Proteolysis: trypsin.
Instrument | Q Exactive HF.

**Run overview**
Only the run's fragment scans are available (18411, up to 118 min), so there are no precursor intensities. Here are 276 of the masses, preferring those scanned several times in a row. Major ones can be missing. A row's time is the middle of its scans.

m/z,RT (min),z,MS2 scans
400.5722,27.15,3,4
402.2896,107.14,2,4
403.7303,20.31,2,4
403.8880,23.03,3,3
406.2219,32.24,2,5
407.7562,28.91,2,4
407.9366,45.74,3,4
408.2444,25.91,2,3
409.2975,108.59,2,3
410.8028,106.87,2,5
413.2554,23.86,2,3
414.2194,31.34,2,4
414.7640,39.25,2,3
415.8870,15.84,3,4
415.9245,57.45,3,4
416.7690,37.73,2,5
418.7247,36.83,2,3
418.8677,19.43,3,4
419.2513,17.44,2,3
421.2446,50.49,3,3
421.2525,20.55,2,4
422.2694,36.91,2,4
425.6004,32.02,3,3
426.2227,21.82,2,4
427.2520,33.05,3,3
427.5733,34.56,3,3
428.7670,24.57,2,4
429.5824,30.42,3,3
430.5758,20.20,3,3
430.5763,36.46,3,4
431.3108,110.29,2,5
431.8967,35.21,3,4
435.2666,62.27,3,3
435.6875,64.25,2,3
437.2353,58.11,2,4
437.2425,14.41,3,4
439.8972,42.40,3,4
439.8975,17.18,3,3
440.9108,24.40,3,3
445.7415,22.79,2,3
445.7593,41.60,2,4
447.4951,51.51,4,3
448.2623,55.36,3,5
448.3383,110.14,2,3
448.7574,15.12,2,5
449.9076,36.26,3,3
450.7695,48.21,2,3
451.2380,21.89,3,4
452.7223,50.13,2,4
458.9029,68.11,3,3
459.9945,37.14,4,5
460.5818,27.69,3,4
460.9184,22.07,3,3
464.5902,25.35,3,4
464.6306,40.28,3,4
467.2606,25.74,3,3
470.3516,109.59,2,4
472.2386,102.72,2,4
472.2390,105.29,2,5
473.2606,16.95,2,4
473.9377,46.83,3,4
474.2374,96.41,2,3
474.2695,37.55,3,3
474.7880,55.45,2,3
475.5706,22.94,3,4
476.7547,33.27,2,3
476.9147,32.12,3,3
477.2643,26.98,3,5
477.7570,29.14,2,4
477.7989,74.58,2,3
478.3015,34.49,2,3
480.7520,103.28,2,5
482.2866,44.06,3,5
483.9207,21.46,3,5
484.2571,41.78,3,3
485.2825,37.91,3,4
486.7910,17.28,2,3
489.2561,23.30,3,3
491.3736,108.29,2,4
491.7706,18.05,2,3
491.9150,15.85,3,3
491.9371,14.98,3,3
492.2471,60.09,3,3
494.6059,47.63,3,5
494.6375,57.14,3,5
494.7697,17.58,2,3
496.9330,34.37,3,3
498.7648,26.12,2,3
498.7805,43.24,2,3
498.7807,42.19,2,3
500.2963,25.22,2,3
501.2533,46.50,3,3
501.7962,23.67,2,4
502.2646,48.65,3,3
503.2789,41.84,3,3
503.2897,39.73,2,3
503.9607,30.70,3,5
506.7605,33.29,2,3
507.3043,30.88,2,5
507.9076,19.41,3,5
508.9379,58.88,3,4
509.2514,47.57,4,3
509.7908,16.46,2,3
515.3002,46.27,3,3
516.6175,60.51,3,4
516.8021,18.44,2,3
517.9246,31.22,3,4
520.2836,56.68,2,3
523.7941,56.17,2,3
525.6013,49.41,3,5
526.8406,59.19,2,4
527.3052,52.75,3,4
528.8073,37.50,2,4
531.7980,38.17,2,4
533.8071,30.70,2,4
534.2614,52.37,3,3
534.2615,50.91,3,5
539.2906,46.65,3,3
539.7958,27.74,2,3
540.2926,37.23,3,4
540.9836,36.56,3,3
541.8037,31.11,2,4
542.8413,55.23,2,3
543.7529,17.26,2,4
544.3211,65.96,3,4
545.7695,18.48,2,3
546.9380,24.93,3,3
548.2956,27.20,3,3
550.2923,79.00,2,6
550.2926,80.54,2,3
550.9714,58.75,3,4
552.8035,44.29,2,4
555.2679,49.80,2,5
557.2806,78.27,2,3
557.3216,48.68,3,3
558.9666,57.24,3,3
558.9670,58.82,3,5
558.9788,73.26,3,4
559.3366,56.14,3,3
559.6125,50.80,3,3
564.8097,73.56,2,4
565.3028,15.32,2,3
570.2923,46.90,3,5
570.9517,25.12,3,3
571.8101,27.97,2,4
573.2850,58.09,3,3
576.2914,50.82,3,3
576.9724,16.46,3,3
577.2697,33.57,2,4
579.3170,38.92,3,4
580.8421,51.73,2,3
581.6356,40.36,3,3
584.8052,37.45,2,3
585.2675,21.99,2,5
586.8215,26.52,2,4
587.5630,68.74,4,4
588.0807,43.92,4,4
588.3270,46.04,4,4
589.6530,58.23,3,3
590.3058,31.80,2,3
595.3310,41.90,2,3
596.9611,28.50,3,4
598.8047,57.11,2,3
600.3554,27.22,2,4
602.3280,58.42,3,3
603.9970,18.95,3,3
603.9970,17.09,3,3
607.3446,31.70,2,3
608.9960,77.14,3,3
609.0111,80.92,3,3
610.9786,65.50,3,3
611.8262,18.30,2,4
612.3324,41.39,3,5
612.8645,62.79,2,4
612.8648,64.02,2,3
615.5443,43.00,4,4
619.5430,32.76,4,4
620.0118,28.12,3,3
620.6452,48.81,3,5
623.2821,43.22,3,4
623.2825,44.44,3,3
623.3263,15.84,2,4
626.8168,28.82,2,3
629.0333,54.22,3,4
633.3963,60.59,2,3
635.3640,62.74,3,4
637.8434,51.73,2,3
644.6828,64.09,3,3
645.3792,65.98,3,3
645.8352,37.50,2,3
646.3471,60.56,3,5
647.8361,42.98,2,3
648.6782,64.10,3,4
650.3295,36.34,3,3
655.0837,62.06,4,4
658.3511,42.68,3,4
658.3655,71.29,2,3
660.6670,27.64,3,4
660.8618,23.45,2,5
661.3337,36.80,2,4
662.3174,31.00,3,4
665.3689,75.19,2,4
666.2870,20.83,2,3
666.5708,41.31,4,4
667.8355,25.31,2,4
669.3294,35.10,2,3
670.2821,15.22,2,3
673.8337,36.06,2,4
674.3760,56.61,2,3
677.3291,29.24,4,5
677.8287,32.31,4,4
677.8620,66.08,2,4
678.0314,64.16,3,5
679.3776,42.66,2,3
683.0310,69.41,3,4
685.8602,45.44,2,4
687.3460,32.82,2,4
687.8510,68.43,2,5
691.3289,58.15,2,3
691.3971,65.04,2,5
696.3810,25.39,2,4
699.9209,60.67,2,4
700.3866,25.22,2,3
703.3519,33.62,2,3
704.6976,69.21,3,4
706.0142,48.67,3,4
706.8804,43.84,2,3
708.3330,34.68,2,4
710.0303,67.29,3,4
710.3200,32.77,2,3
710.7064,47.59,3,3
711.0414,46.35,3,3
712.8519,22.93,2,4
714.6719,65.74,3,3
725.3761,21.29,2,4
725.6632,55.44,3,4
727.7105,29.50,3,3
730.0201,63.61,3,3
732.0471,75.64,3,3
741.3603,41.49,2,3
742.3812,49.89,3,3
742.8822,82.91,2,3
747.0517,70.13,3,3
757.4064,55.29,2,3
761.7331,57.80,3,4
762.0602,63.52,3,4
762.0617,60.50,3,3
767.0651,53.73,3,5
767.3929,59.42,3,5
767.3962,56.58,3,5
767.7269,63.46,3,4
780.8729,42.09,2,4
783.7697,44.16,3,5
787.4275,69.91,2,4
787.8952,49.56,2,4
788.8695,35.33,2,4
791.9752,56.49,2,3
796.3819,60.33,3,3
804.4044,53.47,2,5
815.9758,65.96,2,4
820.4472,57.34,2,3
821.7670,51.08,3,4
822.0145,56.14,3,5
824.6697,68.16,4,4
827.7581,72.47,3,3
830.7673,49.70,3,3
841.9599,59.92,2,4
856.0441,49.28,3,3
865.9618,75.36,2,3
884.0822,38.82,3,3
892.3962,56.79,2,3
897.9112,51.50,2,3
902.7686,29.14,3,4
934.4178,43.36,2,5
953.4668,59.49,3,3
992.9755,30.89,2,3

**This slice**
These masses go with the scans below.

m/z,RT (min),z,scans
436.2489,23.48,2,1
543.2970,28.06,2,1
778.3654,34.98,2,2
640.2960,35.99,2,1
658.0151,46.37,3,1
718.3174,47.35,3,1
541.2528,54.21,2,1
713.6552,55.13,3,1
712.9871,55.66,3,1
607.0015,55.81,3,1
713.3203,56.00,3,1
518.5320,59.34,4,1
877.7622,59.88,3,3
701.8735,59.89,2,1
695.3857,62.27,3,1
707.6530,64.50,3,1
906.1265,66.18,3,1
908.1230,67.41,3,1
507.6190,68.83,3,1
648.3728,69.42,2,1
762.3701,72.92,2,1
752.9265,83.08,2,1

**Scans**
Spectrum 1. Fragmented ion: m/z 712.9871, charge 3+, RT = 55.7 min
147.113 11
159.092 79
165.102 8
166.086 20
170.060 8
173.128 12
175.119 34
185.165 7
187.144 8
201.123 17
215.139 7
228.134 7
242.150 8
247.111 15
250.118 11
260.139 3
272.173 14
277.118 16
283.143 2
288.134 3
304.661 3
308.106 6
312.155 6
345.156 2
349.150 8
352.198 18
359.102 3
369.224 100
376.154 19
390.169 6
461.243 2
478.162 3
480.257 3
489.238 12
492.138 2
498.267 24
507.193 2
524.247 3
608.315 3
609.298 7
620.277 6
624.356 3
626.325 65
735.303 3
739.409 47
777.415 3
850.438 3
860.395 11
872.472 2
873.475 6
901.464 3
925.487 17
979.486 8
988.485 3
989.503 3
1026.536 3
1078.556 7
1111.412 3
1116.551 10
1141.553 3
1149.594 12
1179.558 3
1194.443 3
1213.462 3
Ranking:
#1 VM(ox)ELMDTC(cam)DTWIQEPPR: 0.99
Identified fragments: [(159.092, "W immonium"), (175.119, "y1"), (242.150, "int. IQ"), (247.111, "b2"), (260.139, "int. TW-28"), (272.173, "y2"), (288.134, "int. TW"), (304.661, "y5-18^2"), (312.155, "b3-64"), (352.198, "y3-17"), (369.224, "y3"), (376.154, "b3"), (390.169, "int. M(ox)EL"), (461.243, "a4"), (478.162, "int. TC(cam)DT"), (480.257, "y4-18"), (489.238, "b4"), (492.138, "int. DTC(cam)D"), (498.267, "y4"), (608.315, "y5-18"), (609.298, "y5-17"), (620.277, "b5"), (626.325, "y5"), (735.303, "b6"), (739.409, "y6"), (925.487, "y7"), (1026.536, "y8"), (1111.412, "b9"), (1141.553, "y9"), (1194.443, "b10-18")]

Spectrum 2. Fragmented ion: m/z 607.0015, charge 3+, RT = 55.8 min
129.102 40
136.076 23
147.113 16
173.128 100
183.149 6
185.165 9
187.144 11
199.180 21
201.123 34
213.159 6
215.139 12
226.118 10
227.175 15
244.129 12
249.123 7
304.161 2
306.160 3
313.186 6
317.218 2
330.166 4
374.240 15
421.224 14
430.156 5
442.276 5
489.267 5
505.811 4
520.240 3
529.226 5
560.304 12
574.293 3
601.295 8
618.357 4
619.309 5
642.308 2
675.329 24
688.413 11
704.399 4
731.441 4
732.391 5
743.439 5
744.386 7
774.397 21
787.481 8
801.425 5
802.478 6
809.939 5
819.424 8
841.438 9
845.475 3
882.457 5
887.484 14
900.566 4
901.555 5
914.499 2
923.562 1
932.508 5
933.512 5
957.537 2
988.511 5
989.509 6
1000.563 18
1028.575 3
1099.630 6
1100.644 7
Ranking:
#1 TVEFDKVLLVDADGAVK: 0.99
Identified fragments: [(129.102, "y1-18"), (147.113, "y1"), (173.128, "a2"), (185.165, "int. VL-28"), (199.180, "int. LL-28"), (201.123, "b2"), (213.159, "int. VL"), (227.175, "int. LL"), (244.129, "int. DK"), (317.218, "y3"), (330.166, "b3"), (374.240, "y4"), (489.267, "y5"), (520.240, "int. EFDK"), (560.304, "y6"), (675.329, "y7"), (774.397, "y8"), (809.939, "y15^2"), (819.424, "b7"), (887.484, "y9"), (914.499, "b8-18"), (932.508, "b8"), (933.512, "b8 iso1"), (1000.563, "y10"), (1099.630, "y11")]

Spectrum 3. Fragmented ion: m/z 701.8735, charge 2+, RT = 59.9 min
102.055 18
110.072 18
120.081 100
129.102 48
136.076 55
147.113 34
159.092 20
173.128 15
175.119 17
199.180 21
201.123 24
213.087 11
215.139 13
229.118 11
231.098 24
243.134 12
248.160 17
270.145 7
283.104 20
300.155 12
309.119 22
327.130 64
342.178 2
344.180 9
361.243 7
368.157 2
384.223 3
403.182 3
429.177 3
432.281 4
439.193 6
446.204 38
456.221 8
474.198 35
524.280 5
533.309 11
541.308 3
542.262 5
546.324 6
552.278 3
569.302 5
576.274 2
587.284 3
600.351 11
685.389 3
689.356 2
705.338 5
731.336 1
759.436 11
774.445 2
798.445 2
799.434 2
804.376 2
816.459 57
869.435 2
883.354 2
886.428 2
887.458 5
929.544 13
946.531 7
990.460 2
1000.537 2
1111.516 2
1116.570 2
Ranking:
#1 (pyro)-QTNFIGGGVNAITK: 0.99
Identified fragments: [(120.081, "F immonium"), (129.102, "y1-18"), (147.113, "y1"), (213.087, "b2"), (215.139, "int. IT"), (248.160, "y2"), (309.119, "b3-18"), (327.130, "b3"), (342.178, "int. GVNA"), (361.243, "y3"), (432.281, "y4"), (446.204, "a4"), (474.198, "b4"), (546.324, "y5"), (587.284, "b5"), (685.389, "y7-17"), (759.436, "y8"), (798.445, "y9-18"), (799.434, "y9-17"), (816.459, "y9"), (929.544, "y10")]

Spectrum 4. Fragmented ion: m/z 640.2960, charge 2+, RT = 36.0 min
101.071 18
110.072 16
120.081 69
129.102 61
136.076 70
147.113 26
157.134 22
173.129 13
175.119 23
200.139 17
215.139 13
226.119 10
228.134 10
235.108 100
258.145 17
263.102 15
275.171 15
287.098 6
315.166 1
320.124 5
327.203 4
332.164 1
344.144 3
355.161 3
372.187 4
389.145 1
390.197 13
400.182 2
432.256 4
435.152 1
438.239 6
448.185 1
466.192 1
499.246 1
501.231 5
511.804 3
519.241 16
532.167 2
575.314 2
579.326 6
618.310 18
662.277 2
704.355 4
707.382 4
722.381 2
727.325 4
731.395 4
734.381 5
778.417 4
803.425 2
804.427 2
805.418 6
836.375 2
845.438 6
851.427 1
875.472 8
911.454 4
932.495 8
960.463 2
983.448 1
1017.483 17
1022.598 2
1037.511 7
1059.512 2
Ranking:
#1 DFGDNLVEDQK: 0.99
Identified fragments: [(101.071, "Q immonium"), (120.081, "F immonium"), (129.102, "y1-18"), (147.113, "y1"), (200.139, "int. NL-28"), (228.134, "int. NL"), (235.108, "a2"), (258.145, "y2-17"), (263.102, "b2"), (275.171, "y2"), (287.098, "int. GDN"), (320.124, "b3"), (327.203, "int. NLV"), (344.144, "int. VED"), (372.187, "y3-18"), (390.197, "y3"), (400.182, "int. GDNL"), (435.152, "b4"), (501.231, "y4-18"), (519.241, "y4"), (532.167, "b5-17"), (618.310, "y5"), (662.277, "b6"), (731.395, "y6"), (845.438, "y7"), (960.463, "y8"), (1017.483, "y9")]

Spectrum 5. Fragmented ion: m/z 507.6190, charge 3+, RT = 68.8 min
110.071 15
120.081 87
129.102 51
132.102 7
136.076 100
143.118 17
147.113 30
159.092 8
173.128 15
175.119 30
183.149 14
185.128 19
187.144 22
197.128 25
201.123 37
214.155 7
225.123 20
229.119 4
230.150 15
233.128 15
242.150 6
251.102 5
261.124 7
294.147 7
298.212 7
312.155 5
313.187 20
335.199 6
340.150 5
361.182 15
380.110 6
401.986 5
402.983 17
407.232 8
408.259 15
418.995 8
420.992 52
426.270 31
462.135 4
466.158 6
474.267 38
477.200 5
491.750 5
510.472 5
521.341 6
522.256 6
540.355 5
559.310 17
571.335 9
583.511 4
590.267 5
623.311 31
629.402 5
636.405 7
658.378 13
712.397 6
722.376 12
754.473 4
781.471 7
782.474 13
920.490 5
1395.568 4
Ranking:
#1 QIALLPYVTDLM(ox)K: 0.99
Identified fragments: [(129.102, "y1-18"), (136.076, "Y immonium"), (147.113, "y1"), (214.155, "a2"), (225.123, "b2-17"), (230.150, "y2-64"), (242.150, "b2"), (294.147, "y2"), (298.212, "int. IAL"), (312.155, "y5^2"), (313.187, "b3"), (407.232, "y3"), (408.259, "b4-18"), (426.270, "b4"), (477.200, "int. TDLM(ox)"), (491.750, "y8^2"), (521.341, "b5-18"), (522.256, "y4"), (559.310, "y5-64"), (623.311, "y5"), (636.405, "b6"), (658.378, "y6-64"), (722.376, "y6")]

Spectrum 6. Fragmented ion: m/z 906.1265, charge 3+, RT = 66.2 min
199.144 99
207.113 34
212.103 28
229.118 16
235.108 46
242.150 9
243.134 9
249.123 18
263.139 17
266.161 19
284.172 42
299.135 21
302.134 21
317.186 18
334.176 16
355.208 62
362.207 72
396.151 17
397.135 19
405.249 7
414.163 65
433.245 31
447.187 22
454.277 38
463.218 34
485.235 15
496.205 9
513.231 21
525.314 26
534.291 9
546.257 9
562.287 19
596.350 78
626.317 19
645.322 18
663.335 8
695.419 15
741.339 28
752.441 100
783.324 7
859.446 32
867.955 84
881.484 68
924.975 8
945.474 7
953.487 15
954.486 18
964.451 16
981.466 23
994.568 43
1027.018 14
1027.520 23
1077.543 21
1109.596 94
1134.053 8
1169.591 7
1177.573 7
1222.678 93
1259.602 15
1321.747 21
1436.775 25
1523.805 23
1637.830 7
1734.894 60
Ranking:
#1 VVYAETFGNPNSDVLDLEGVAAVAHK selected as M+1: 0.99
Identified fragments: [(199.144, "b2"), (207.113, "int. YA-28"), (212.103, "int. NP"), (229.118, "int. LD"), (235.108, "int. YA"), (242.150, "int. VAA"), (243.134, "int. LE"), (249.123, "int. TF"), (263.139, "int. VY"), (266.161, "y2-18"), (284.172, "y2"), (299.135, "int. PNS"), (302.134, "int. AET"), (334.176, "int. VYA"), (355.208, "y3"), (362.207, "b3"), (405.249, "a4"), (414.163, "int. PNSD"), (433.245, "b4"), (454.277, "y4"), (463.218, "int. VYAE"), (513.231, "int. PNSDV"), (525.314, "y5"), (534.291, "a5"), (562.287, "b5"), (596.350, "y6"), (626.317, "int. PNSDVL"), (645.322, "b6-18"), (663.335, "b6"), (695.419, "y7"), (752.441, "y8"), (859.446, "y17-17^2"), (867.955, "y17^2"), (881.484, "y9"), (924.975, "y18^2"), (953.487, "y19^2"), (981.466, "b9"), (994.568, "y10"), (1027.018, "y20^2"), (1027.520, "y20^2 iso1"), (1077.543, "y21^2"), (1109.596, "y11"), (1222.678, "y12"), (1321.747, "y13"), (1436.775, "y14"), (1523.805, "y15"), (1734.894, "y17")]

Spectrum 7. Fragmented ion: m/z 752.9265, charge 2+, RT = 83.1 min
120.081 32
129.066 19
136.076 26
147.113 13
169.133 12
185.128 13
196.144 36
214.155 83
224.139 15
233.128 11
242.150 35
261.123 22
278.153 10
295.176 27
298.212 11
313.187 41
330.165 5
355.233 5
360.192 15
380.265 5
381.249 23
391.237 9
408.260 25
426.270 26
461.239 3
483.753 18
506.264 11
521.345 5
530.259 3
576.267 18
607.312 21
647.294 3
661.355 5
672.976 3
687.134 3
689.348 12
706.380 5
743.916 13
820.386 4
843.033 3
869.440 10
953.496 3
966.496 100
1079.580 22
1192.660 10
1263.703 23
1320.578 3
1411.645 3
Relative to scan 5, the neutral mass is about 16.00 Da lighter. Shared peaks include that scan's b2, b3, b4 and y1. Moved by the same mass: that scan's y2 to 278.153, y3 to 391.237, y4 to 506.264, y5 to 607.312, y6 to 706.380.
Ranking:
#1 QIALLPYVTDLMK: 0.99
Identified fragments: [(136.076, "Y immonium"), (147.113, "y1"), (185.128, "int. IA"), (214.155, "a2"), (224.139, "b2-18"), (233.128, "int. PY-28"), (242.150, "b2"), (261.123, "int. PY"), (278.153, "y2"), (295.176, "b3-18"), (298.212, "int. IAL"), (313.187, "b3"), (330.165, "int. TDL"), (360.192, "int. PYV"), (391.237, "y3"), (408.260, "b4-18"), (426.270, "b4"), (461.239, "int. PYVT"), (483.753, "y8^2"), (506.264, "y4"), (521.345, "b5-18"), (576.267, "int. PYVTD"), (607.312, "y5"), (689.348, "y6-17"), (706.380, "y6"), (743.916, "prec-18^2"), (869.440, "y7"), (966.496, "y8"), (1079.580, "y9"), (1192.660, "y10"), (1263.703, "y11")]

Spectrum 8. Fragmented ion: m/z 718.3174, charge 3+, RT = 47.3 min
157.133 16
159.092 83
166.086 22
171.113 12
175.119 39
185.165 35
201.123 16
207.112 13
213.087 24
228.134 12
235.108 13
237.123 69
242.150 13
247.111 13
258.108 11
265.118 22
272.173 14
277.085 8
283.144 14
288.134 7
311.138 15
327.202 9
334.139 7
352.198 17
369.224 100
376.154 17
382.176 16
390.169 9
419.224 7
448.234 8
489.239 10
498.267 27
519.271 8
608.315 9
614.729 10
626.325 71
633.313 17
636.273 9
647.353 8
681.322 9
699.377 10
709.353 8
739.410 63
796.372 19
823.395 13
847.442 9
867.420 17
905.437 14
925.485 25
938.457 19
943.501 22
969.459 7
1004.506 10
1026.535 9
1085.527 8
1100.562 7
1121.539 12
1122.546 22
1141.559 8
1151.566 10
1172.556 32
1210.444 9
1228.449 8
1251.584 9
Against scan 1, the neutral mass is about 15.99 Da heavier. Recurring here: that scan's y2, y3, y4, y5, y6, y7, y8 and y9. Moved by the same mass: that scan's b5 to 636.273.
Ranking:
#1 VM(ox)ELM(ox)DTC(cam)DTWIQEPPR: 0.99
Identified fragments: [(159.092, "W immonium"), (175.119, "y1"), (242.150, "int. IQ"), (247.111, "b2"), (258.108, "int. QE"), (272.173, "y2"), (277.085, "int. M(ox)E"), (288.134, "int. TW"), (352.198, "y3-17"), (369.224, "y3"), (376.154, "b3"), (390.169, "int. M(ox)EL"), (489.239, "b4"), (498.267, "y4"), (608.315, "y5-18"), (626.325, "y5"), (636.273, "b5"), (739.410, "y6"), (925.485, "y7"), (1026.535, "y8"), (1141.559, "y9"), (1210.444, "b10-18"), (1228.449, "b10")]

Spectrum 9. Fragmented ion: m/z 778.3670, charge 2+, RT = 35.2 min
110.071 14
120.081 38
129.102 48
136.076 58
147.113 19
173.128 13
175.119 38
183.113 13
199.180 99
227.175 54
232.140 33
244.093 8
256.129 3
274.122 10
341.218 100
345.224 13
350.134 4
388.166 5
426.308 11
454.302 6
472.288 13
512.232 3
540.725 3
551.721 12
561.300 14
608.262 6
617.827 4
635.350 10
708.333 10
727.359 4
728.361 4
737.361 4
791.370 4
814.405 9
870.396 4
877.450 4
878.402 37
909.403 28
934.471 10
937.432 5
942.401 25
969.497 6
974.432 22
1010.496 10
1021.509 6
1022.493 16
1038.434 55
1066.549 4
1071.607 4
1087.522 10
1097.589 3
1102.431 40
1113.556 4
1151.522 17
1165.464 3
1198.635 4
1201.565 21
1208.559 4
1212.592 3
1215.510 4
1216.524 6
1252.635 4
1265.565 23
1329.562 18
Ranking:
#1 IINIC(cam)SM(ox)M(ox)SELGR: 0.99
Identified fragments: [(175.119, "y1"), (199.180, "a2"), (227.175, "b2"), (232.140, "y2"), (274.122, "int. IC(cam)"), (341.218, "b3"), (345.224, "y3"), (388.166, "int. NIC(cam)"), (426.308, "a4"), (454.302, "b4"), (551.721, "y9^2"), (561.300, "y5"), (608.262, "y10^2"), (708.333, "y6"), (791.370, "y7-64"), (878.402, "y8-64"), (942.401, "y8"), (1038.434, "y9-64"), (1102.431, "y9"), (1151.522, "y10-64"), (1215.510, "y10"), (1265.565, "y11-64"), (1329.562, "y11")]

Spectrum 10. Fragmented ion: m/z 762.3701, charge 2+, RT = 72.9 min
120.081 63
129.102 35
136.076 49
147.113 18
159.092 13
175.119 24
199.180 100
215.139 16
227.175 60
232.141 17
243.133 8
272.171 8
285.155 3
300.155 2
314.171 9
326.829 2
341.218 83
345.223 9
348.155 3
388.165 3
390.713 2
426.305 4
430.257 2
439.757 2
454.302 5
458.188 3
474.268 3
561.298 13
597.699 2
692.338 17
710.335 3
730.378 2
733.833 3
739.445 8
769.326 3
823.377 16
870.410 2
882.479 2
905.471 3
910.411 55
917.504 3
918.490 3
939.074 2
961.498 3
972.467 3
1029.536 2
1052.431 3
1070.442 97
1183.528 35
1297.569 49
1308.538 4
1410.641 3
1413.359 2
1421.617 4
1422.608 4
Against scan 9, the neutral mass is about 31.99 Da lighter. The peaks in common include that scan's b2, b3, b4, y1, y2, y3 and y5. Moved by the same mass: scan 9's y8 to 910.411, y9 to 1070.442, y10 to 1183.528, y11 to 1297.569.
Ranking:
#1 IINIC(cam)SMMSELGR: 0.90
Identified fragments: [(175.119, "y1"), (199.180, "a2"), (215.139, "int. EL-28"), (227.175, "b2"), (232.141, "y2"), (243.133, "int. EL"), (300.155, "int. ELG"), (341.218, "b3"), (345.223, "y3"), (388.165, "int. NIC(cam)"), (426.305, "a4"), (454.302, "b4"), (474.268, "y4"), (561.298, "y5"), (692.338, "y6"), (823.377, "y7"), (910.411, "y8"), (1052.431, "y9-18"), (1070.442, "y9"), (1183.528, "y10"), (1297.569, "y11"), (1410.641, "y12")]

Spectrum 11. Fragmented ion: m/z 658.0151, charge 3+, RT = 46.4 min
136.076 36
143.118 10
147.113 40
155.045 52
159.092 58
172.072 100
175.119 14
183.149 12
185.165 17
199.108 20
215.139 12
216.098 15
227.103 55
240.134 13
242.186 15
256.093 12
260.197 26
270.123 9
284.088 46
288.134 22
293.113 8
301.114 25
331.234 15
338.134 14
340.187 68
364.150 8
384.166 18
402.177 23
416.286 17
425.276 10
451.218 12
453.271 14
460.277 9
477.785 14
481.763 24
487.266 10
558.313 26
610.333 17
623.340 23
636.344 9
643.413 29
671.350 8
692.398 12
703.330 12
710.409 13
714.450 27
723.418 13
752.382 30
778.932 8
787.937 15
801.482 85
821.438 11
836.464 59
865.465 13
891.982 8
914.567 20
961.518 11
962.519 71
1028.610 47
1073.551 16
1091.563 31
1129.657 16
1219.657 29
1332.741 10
Ranking:
#1 GNEPELIKEPLEYEAIK: 0.99
Identified fragments: [(136.076, "Y immonium"), (147.113, "y1"), (155.045, "b2-17"), (172.072, "b2"), (199.108, "int. EP-28"), (227.103, "int. EP"), (242.186, "y2-18"), (260.197, "y2"), (284.088, "b3-17"), (293.113, "int. EY"), (301.114, "b3"), (331.234, "y3"), (340.187, "int. PEL"), (364.150, "int. YEA"), (453.271, "int. PELI"), (460.277, "y4"), (481.763, "y8^2"), (610.333, "y10^2"), (623.340, "y5"), (703.330, "int. PLEYEA"), (710.409, "int. PELIKE"), (723.418, "y12^2"), (752.382, "y6"), (778.932, "y13-18^2"), (787.937, "y13^2"), (836.464, "y14^2"), (865.465, "y7"), (891.982, "y15-18^2"), (962.519, "y8"), (1073.551, "y9-18"), (1091.563, "y9"), (1219.657, "y10"), (1332.741, "y11")]

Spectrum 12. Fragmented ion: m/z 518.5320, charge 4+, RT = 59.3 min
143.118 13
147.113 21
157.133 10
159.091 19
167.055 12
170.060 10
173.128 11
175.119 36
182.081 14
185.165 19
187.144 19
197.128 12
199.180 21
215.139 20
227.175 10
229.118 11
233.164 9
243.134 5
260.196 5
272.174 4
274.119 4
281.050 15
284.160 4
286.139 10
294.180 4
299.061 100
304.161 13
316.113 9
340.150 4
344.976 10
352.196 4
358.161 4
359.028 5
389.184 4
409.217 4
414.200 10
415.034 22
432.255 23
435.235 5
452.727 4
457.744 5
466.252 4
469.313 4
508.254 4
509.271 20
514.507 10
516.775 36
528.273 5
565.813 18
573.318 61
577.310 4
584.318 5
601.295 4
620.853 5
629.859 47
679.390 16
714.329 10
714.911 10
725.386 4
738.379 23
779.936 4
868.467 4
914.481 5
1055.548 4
Ranking:
#1 VGEEVEAVILTLDRDERK: 0.99
Identified fragments: [(147.113, "y1"), (286.139, "b3"), (316.113, "int. GEE"), (340.150, "int. EEV-18"), (352.196, "y5^2"), (358.161, "int. EEV"), (432.255, "y3"), (466.252, "y7^2"), (516.775, "y8^2"), (573.318, "y9^2"), (620.853, "y10-18^2"), (629.859, "y10^2"), (679.390, "y11^2"), (714.329, "b7"), (714.911, "y12^2")]

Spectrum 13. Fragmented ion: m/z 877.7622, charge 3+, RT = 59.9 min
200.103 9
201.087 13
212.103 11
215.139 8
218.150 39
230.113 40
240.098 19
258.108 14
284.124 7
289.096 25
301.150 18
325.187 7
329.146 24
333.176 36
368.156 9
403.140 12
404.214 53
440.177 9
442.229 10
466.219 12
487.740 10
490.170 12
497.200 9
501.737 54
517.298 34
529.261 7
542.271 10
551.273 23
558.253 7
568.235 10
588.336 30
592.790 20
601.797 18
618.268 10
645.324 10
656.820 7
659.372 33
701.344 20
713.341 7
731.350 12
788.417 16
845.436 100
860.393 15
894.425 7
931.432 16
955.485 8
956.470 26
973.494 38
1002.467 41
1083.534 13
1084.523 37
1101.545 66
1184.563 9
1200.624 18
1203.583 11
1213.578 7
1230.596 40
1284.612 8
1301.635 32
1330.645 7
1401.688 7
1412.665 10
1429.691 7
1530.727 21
Ranking:
#1 C(cam)QNSKLEAAVTQAEQQGEAALADAK: 0.99
Identified fragments: [(200.103, "int. QA"), (201.087, "int. EA"), (212.103, "int. TQ-18"), (218.150, "y2"), (230.113, "int. TQ"), (240.098, "int. EQ-18"), (258.108, "int. EQ"), (289.096, "b2"), (301.150, "int. TQA"), (329.146, "int. QAE"), (333.176, "y3"), (403.140, "b3"), (404.214, "y4"), (466.219, "b8^2"), (490.170, "b4"), (501.737, "b9^2"), (517.298, "y5"), (542.271, "b10-18^2"), (551.273, "b10^2"), (588.336, "y6"), (592.790, "b11-18^2"), (601.797, "b11^2"), (618.268, "b5"), (656.820, "b12-18^2"), (659.372, "y7"), (701.344, "b13^2"), (713.341, "b6-18"), (731.350, "b6"), (788.417, "y8"), (845.436, "y9"), (860.393, "b7"), (931.432, "b8"), (955.485, "y10-18"), (956.470, "y10-17"), (973.494, "y10"), (1002.467, "b9"), (1083.534, "b10-18"), (1101.545, "b10"), (1184.563, "b11-18"), (1213.578, "y12-17"), (1230.596, "y12"), (1284.612, "y13-17"), (1301.635, "y13"), (1330.645, "b12"), (1401.688, "b13"), (1412.665, "y14-17"), (1429.691, "y14"), (1530.727, "b14")]

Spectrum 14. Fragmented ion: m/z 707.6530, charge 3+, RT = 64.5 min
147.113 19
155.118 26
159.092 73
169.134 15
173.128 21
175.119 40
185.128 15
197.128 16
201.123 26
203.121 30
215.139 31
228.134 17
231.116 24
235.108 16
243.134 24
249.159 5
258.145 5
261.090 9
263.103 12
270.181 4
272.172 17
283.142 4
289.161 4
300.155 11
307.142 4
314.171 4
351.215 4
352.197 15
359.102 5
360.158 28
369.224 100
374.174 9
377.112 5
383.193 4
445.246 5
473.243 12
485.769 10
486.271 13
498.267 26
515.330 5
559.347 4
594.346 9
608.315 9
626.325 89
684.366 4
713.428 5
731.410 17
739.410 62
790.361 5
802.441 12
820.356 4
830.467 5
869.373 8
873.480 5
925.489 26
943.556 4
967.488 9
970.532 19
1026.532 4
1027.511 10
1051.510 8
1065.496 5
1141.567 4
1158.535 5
Compared with scan 1, this peptide measures about 16.00 Da lighter. The peaks in common include that scan's y2, y3, y4, y5, y6, y7, y8 and y9. Shifted by that mass: scan 1's b2 to 231.116, b3 to 360.158, b4 to 473.243.
Ranking:
#1 VMELMDTC(cam)DTWIQEPPR: 0.99
Identified fragments: [(159.092, "W immonium"), (175.119, "y1"), (203.121, "a2"), (215.139, "int. EL-28"), (231.116, "b2"), (243.134, "int. EL"), (261.090, "int. ME"), (272.172, "y2"), (351.215, "y3-18"), (352.197, "y3-17"), (359.102, "int. DTC(cam)-18"), (360.158, "b3"), (369.224, "y3"), (374.174, "int. MEL"), (377.112, "int. DTC(cam)"), (445.246, "a4"), (473.243, "b4"), (498.267, "y4"), (608.315, "y5-18"), (626.325, "y5"), (739.410, "y6"), (820.356, "b7"), (925.489, "y7"), (1026.532, "y8"), (1141.567, "y9")]

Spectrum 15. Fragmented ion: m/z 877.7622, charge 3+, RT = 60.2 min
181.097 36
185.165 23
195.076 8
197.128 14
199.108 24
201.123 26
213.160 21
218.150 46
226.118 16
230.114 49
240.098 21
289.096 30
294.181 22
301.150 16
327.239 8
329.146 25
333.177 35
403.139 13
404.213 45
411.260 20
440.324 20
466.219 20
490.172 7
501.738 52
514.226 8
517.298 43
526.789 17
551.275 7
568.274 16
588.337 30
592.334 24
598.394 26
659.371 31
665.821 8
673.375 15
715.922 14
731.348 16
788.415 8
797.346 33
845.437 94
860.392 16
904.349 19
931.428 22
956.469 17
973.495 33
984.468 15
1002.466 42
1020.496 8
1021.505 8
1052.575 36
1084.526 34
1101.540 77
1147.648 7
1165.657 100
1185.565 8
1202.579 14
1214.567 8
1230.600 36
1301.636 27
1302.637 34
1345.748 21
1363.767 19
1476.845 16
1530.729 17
Same precursor as scan 13 and at about the same time. The peaks in common include scan 13's y5, y6, y7, y8, y9, y10, y12 and y13.
Ranking:
#1 C(cam)QNSKLEAAVTQAEQQGEAALADAK: 0.99
Identified fragments: [(201.123, "y2-17"), (218.150, "y2"), (230.114, "int. TQ"), (289.096, "b2"), (301.150, "int. TQA"), (329.146, "int. QAE"), (333.177, "y3"), (403.139, "b3"), (404.213, "y4"), (466.219, "b8^2"), (490.172, "b4"), (501.738, "b9^2"), (517.298, "y5"), (551.275, "b10^2"), (588.337, "y6"), (659.371, "y7"), (665.821, "b12^2"), (731.348, "b6"), (788.415, "y8"), (845.437, "y9"), (860.392, "b7"), (931.428, "b8"), (956.469, "y10-17"), (973.495, "y10"), (1002.466, "b9"), (1101.540, "b10"), (1185.565, "b11-17"), (1202.579, "b11"), (1230.600, "y12"), (1301.636, "y13"), (1302.637, "y13 iso1"), (1530.729, "b14")]

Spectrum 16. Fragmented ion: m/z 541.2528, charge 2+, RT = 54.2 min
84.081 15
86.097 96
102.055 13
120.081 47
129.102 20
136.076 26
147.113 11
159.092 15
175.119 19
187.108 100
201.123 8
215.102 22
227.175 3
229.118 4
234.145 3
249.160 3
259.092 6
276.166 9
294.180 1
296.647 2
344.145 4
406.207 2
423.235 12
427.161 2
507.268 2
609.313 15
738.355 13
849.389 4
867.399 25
Ranking:
#1 DVEEWFTR: 0.99
Identified fragments: [(102.055, "E immonium"), (120.081, "F immonium"), (159.092, "W immonium"), (175.119, "y1"), (187.108, "a2"), (201.123, "int. VE-28"), (215.102, "b2"), (229.118, "int. VE"), (259.092, "int. EE"), (276.166, "y2"), (296.647, "y4-17^2"), (344.145, "b3"), (406.207, "y3-17"), (423.235, "y3"), (609.313, "y4"), (738.355, "y5"), (849.389, "y6-18"), (867.399, "y6")]

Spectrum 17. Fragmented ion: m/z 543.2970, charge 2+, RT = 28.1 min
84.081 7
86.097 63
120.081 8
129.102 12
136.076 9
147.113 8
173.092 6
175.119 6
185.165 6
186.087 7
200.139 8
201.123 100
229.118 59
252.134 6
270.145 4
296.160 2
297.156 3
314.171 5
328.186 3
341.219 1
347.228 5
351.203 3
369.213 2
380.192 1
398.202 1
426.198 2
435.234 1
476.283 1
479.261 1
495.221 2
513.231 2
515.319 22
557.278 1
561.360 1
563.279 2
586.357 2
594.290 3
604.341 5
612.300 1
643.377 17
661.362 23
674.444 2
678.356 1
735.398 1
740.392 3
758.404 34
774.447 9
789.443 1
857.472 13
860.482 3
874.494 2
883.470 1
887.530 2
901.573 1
Ranking:
#1 DLVDGAPATVK: 0.99
Identified fragments: [(84.081, "K-17 immonium"), (86.097, "L/I immonium"), (129.102, "y1-18"), (147.113, "y1"), (173.092, "int. AT"), (201.123, "a2"), (229.118, "b2"), (252.134, "int. PAT-18"), (270.145, "int. PAT"), (297.156, "int. GAPA"), (328.186, "b3"), (347.228, "y3"), (369.213, "int. PATV"), (515.319, "y5"), (586.357, "y6"), (643.377, "y7"), (740.392, "y8-18"), (758.404, "y8"), (857.472, "y9")]

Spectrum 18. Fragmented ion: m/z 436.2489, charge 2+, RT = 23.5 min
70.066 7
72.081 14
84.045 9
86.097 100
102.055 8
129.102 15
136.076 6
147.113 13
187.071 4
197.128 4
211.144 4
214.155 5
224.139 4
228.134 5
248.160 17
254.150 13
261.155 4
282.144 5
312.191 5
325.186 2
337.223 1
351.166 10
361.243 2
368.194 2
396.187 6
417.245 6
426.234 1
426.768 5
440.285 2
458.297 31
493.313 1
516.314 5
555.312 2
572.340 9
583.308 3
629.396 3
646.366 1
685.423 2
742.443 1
Ranking:
#1 EGINPLTK: 0.99
Identified fragments: [(70.066, "P immonium"), (84.045, "E-18 immonium"), (86.097, "L/I immonium"), (102.055, "a1"), (129.102, "y1-18"), (147.113, "y1"), (187.071, "b2"), (211.144, "int. PL"), (228.134, "int. IN"), (248.160, "y2"), (282.144, "b3-18"), (312.191, "int. PLT"), (325.186, "int. INP"), (361.243, "y3"), (396.187, "b4-18"), (426.234, "int. NPLT"), (440.285, "y4-18"), (458.297, "y4"), (555.312, "y5-17"), (572.340, "y5"), (685.423, "y6"), (742.443, "y7")]

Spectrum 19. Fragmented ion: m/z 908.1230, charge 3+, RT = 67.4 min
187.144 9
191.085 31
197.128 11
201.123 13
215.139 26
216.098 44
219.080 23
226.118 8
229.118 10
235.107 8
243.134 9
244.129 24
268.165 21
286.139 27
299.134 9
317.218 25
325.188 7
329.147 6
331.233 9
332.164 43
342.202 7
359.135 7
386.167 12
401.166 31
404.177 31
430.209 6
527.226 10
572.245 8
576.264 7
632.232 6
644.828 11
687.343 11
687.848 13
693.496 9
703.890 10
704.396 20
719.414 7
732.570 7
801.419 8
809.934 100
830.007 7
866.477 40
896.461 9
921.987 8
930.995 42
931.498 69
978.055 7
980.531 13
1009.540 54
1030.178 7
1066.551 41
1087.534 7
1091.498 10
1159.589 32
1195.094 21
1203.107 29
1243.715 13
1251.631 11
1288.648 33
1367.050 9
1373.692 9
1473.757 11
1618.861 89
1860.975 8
Ranking:
#1 TSQSWDGVELPDYFQGRPELVAVK selected as M+1: 0.90
Identified fragments: [(201.123, "int. VE-28"), (215.139, "int. EL-28"), (216.098, "int. SQ"), (229.118, "int. VE"), (243.134, "int. EL"), (286.139, "int. GVE"), (299.134, "b3-18"), (317.218, "y3"), (342.202, "int. VEL"), (359.135, "int. WDG"), (386.167, "b4-18"), (401.166, "int. DGVE"), (404.177, "b4"), (572.245, "b5-18"), (703.890, "y12^2"), (704.396, "y12^2 iso1"), (801.419, "y14-17^2"), (809.934, "y14^2"), (866.477, "y15^2"), (921.987, "y16-18^2"), (930.995, "y16^2"), (931.498, "y16^2 iso1"), (980.531, "y17^2"), (1066.551, "y19^2"), (1159.589, "y20^2"), (1203.107, "y21^2"), (1243.715, "y11"), (1618.861, "y14"), (1860.975, "y16")]

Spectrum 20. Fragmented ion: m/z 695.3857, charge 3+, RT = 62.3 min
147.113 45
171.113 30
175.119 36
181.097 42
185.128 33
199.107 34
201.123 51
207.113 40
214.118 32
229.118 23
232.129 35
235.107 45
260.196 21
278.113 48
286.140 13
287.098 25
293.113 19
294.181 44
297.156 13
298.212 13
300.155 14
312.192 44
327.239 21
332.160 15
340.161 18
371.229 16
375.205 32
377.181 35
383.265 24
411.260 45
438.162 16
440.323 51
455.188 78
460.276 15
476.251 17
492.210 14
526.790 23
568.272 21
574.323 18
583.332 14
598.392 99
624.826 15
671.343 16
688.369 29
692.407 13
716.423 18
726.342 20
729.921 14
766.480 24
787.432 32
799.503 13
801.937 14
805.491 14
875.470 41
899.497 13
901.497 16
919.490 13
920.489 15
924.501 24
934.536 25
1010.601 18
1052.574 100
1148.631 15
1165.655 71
Ranking:
#1 KVVISAPAGNDLPTIVYNVN: 0.90
Identified fragments: [(214.118, "y2-18"), (232.129, "y2"), (287.098, "int. GND"), (294.181, "int. LPT-18"), (297.156, "int. APAG"), (312.192, "int. LPT"), (327.239, "b3"), (340.161, "int. PAGN"), (371.229, "int. VISA"), (377.181, "int. VYN"), (411.260, "int. PTIV"), (440.323, "b4"), (455.188, "int. PAGND"), (460.276, "b10-18^2"), (476.251, "int. VYNV"), (492.210, "y4-17"), (526.790, "b11^2"), (568.272, "int. PAGNDL"), (574.323, "b12-18^2"), (583.332, "b12^2"), (598.392, "b6"), (688.369, "int. PTIVYN"), (729.921, "b15-18^2"), (766.480, "b8"), (805.491, "b9-18"), (919.490, "y8"), (920.489, "y8 iso1"), (1052.574, "b11"), (1148.631, "b12-17"), (1165.655, "b12")]

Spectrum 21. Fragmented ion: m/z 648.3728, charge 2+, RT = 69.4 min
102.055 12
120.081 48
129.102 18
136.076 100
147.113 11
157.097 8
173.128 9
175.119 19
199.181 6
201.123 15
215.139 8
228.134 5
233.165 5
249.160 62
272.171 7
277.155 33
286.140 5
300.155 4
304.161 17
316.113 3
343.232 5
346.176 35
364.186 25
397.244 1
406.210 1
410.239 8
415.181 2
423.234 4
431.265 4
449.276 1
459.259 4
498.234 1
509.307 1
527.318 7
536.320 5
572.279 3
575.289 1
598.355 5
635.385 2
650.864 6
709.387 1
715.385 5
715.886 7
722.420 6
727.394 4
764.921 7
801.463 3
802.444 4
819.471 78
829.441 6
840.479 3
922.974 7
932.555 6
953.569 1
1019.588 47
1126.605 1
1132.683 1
Ranking:
#1 YLSLPSVIFTR: 0.99
Identified fragments: [(120.081, "F immonium"), (136.076, "Y immonium"), (173.128, "int. LS-28"), (175.119, "y1"), (201.123, "int. LS"), (249.160, "a2"), (277.155, "b2"), (346.176, "b3-18"), (364.186, "b3"), (397.244, "int. LPSV"), (406.210, "y3-17"), (410.239, "y7^2"), (423.234, "y3"), (459.259, "b4-18"), (536.320, "y4"), (635.385, "y5"), (722.420, "y6"), (801.463, "y7-18"), (802.444, "y7-17"), (819.471, "y7"), (932.555, "y8"), (1019.588, "y9")]

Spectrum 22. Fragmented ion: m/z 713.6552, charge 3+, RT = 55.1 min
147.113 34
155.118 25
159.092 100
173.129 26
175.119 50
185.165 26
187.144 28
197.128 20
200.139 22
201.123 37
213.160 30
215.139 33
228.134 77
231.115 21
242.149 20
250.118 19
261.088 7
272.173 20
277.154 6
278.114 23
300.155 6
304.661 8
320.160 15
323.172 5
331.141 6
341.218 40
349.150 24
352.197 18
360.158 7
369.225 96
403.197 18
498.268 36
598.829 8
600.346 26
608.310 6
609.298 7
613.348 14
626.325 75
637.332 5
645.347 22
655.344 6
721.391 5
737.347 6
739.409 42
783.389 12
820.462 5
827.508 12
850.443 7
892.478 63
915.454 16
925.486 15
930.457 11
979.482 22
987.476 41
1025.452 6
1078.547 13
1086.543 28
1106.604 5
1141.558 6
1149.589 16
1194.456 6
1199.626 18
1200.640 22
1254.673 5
Ranking:
#1 VMELM(ox)DTC(cam)DTWIQEPPR selected as M+2: 0.99
Identified fragments: [(159.092, "W immonium"), (175.119, "y1"), (231.115, "b2"), (272.173, "y2"), (304.661, "y5-18^2"), (352.197, "y3-17"), (360.158, "b3"), (369.225, "y3"), (498.268, "y4"), (608.310, "y5-18"), (609.298, "y5-17"), (626.325, "y5"), (721.391, "y6-18"), (739.409, "y6"), (925.486, "y7"), (1141.558, "y9"), (1194.456, "b10-18")]

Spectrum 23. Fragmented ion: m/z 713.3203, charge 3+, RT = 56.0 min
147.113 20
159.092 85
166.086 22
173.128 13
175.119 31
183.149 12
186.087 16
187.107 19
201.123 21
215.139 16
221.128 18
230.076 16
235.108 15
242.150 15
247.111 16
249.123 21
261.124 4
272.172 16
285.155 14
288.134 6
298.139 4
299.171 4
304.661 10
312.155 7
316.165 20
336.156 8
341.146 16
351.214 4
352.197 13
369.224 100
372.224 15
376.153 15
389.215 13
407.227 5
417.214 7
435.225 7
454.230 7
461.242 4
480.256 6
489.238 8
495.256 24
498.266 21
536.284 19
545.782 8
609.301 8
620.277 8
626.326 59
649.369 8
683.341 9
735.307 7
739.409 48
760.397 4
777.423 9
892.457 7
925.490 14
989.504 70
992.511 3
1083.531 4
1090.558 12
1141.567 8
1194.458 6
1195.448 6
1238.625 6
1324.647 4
Ranking:
#1 VM(ox)ELMDTC(cam)DTWIQEPPR selected as M+1: 0.99
Identified fragments: [(159.092, "W immonium"), (175.119, "y1"), (242.150, "int. IQ"), (247.111, "b2"), (272.172, "y2"), (288.134, "int. TW"), (304.661, "y5-18^2"), (312.155, "b3-64"), (351.214, "y3-18"), (352.197, "y3-17"), (369.224, "y3"), (376.153, "b3"), (461.242, "a4"), (480.256, "y4-18"), (489.238, "b4"), (498.266, "y4"), (609.301, "y5-17"), (620.277, "b5"), (626.326, "y5"), (735.307, "b6"), (739.409, "y6"), (925.490, "y7"), (1141.567, "y9"), (1194.458, "b10-18")]

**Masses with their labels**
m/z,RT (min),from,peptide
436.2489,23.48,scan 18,EGINPLTK
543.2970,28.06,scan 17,DLVDGAPATVK
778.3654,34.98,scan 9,IINIC(cam)SM(ox)M(ox)SELGR
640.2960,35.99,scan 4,DFGDNLVEDQK
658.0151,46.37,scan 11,GNEPELIKEPLEYEAIK
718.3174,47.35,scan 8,VM(ox)ELM(ox)DTC(cam)DTWIQEPPR
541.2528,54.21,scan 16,DVEEWFTR
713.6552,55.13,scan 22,VMELM(ox)DTC(cam)DTWIQEPPR selected as M+2
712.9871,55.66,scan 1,VM(ox)ELMDTC(cam)DTWIQEPPR
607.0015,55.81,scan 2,TVEFDKVLLVDADGAVK
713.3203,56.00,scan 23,VM(ox)ELMDTC(cam)DTWIQEPPR selected as M+1
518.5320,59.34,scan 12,VGEEVEAVILTLDRDERK
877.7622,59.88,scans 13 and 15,C(cam)QNSKLEAAVTQAEQQGEAALADAK
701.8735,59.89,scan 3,(pyro)-QTNFIGGGVNAITK
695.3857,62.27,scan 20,KVVISAPAGNDLPTIVYNVN
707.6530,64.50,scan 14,VMELMDTC(cam)DTWIQEPPR
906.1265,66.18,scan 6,VVYAETFGNPNSDVLDLEGVAAVAHK selected as M+1
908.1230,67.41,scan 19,TSQSWDGVELPDYFQGRPELVAVK selected as M+1
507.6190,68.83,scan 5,QIALLPYVTDLM(ox)K
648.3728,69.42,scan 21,YLSLPSVIFTR
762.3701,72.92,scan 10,IINIC(cam)SMMSELGR
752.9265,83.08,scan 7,QIALLPYVTDLMK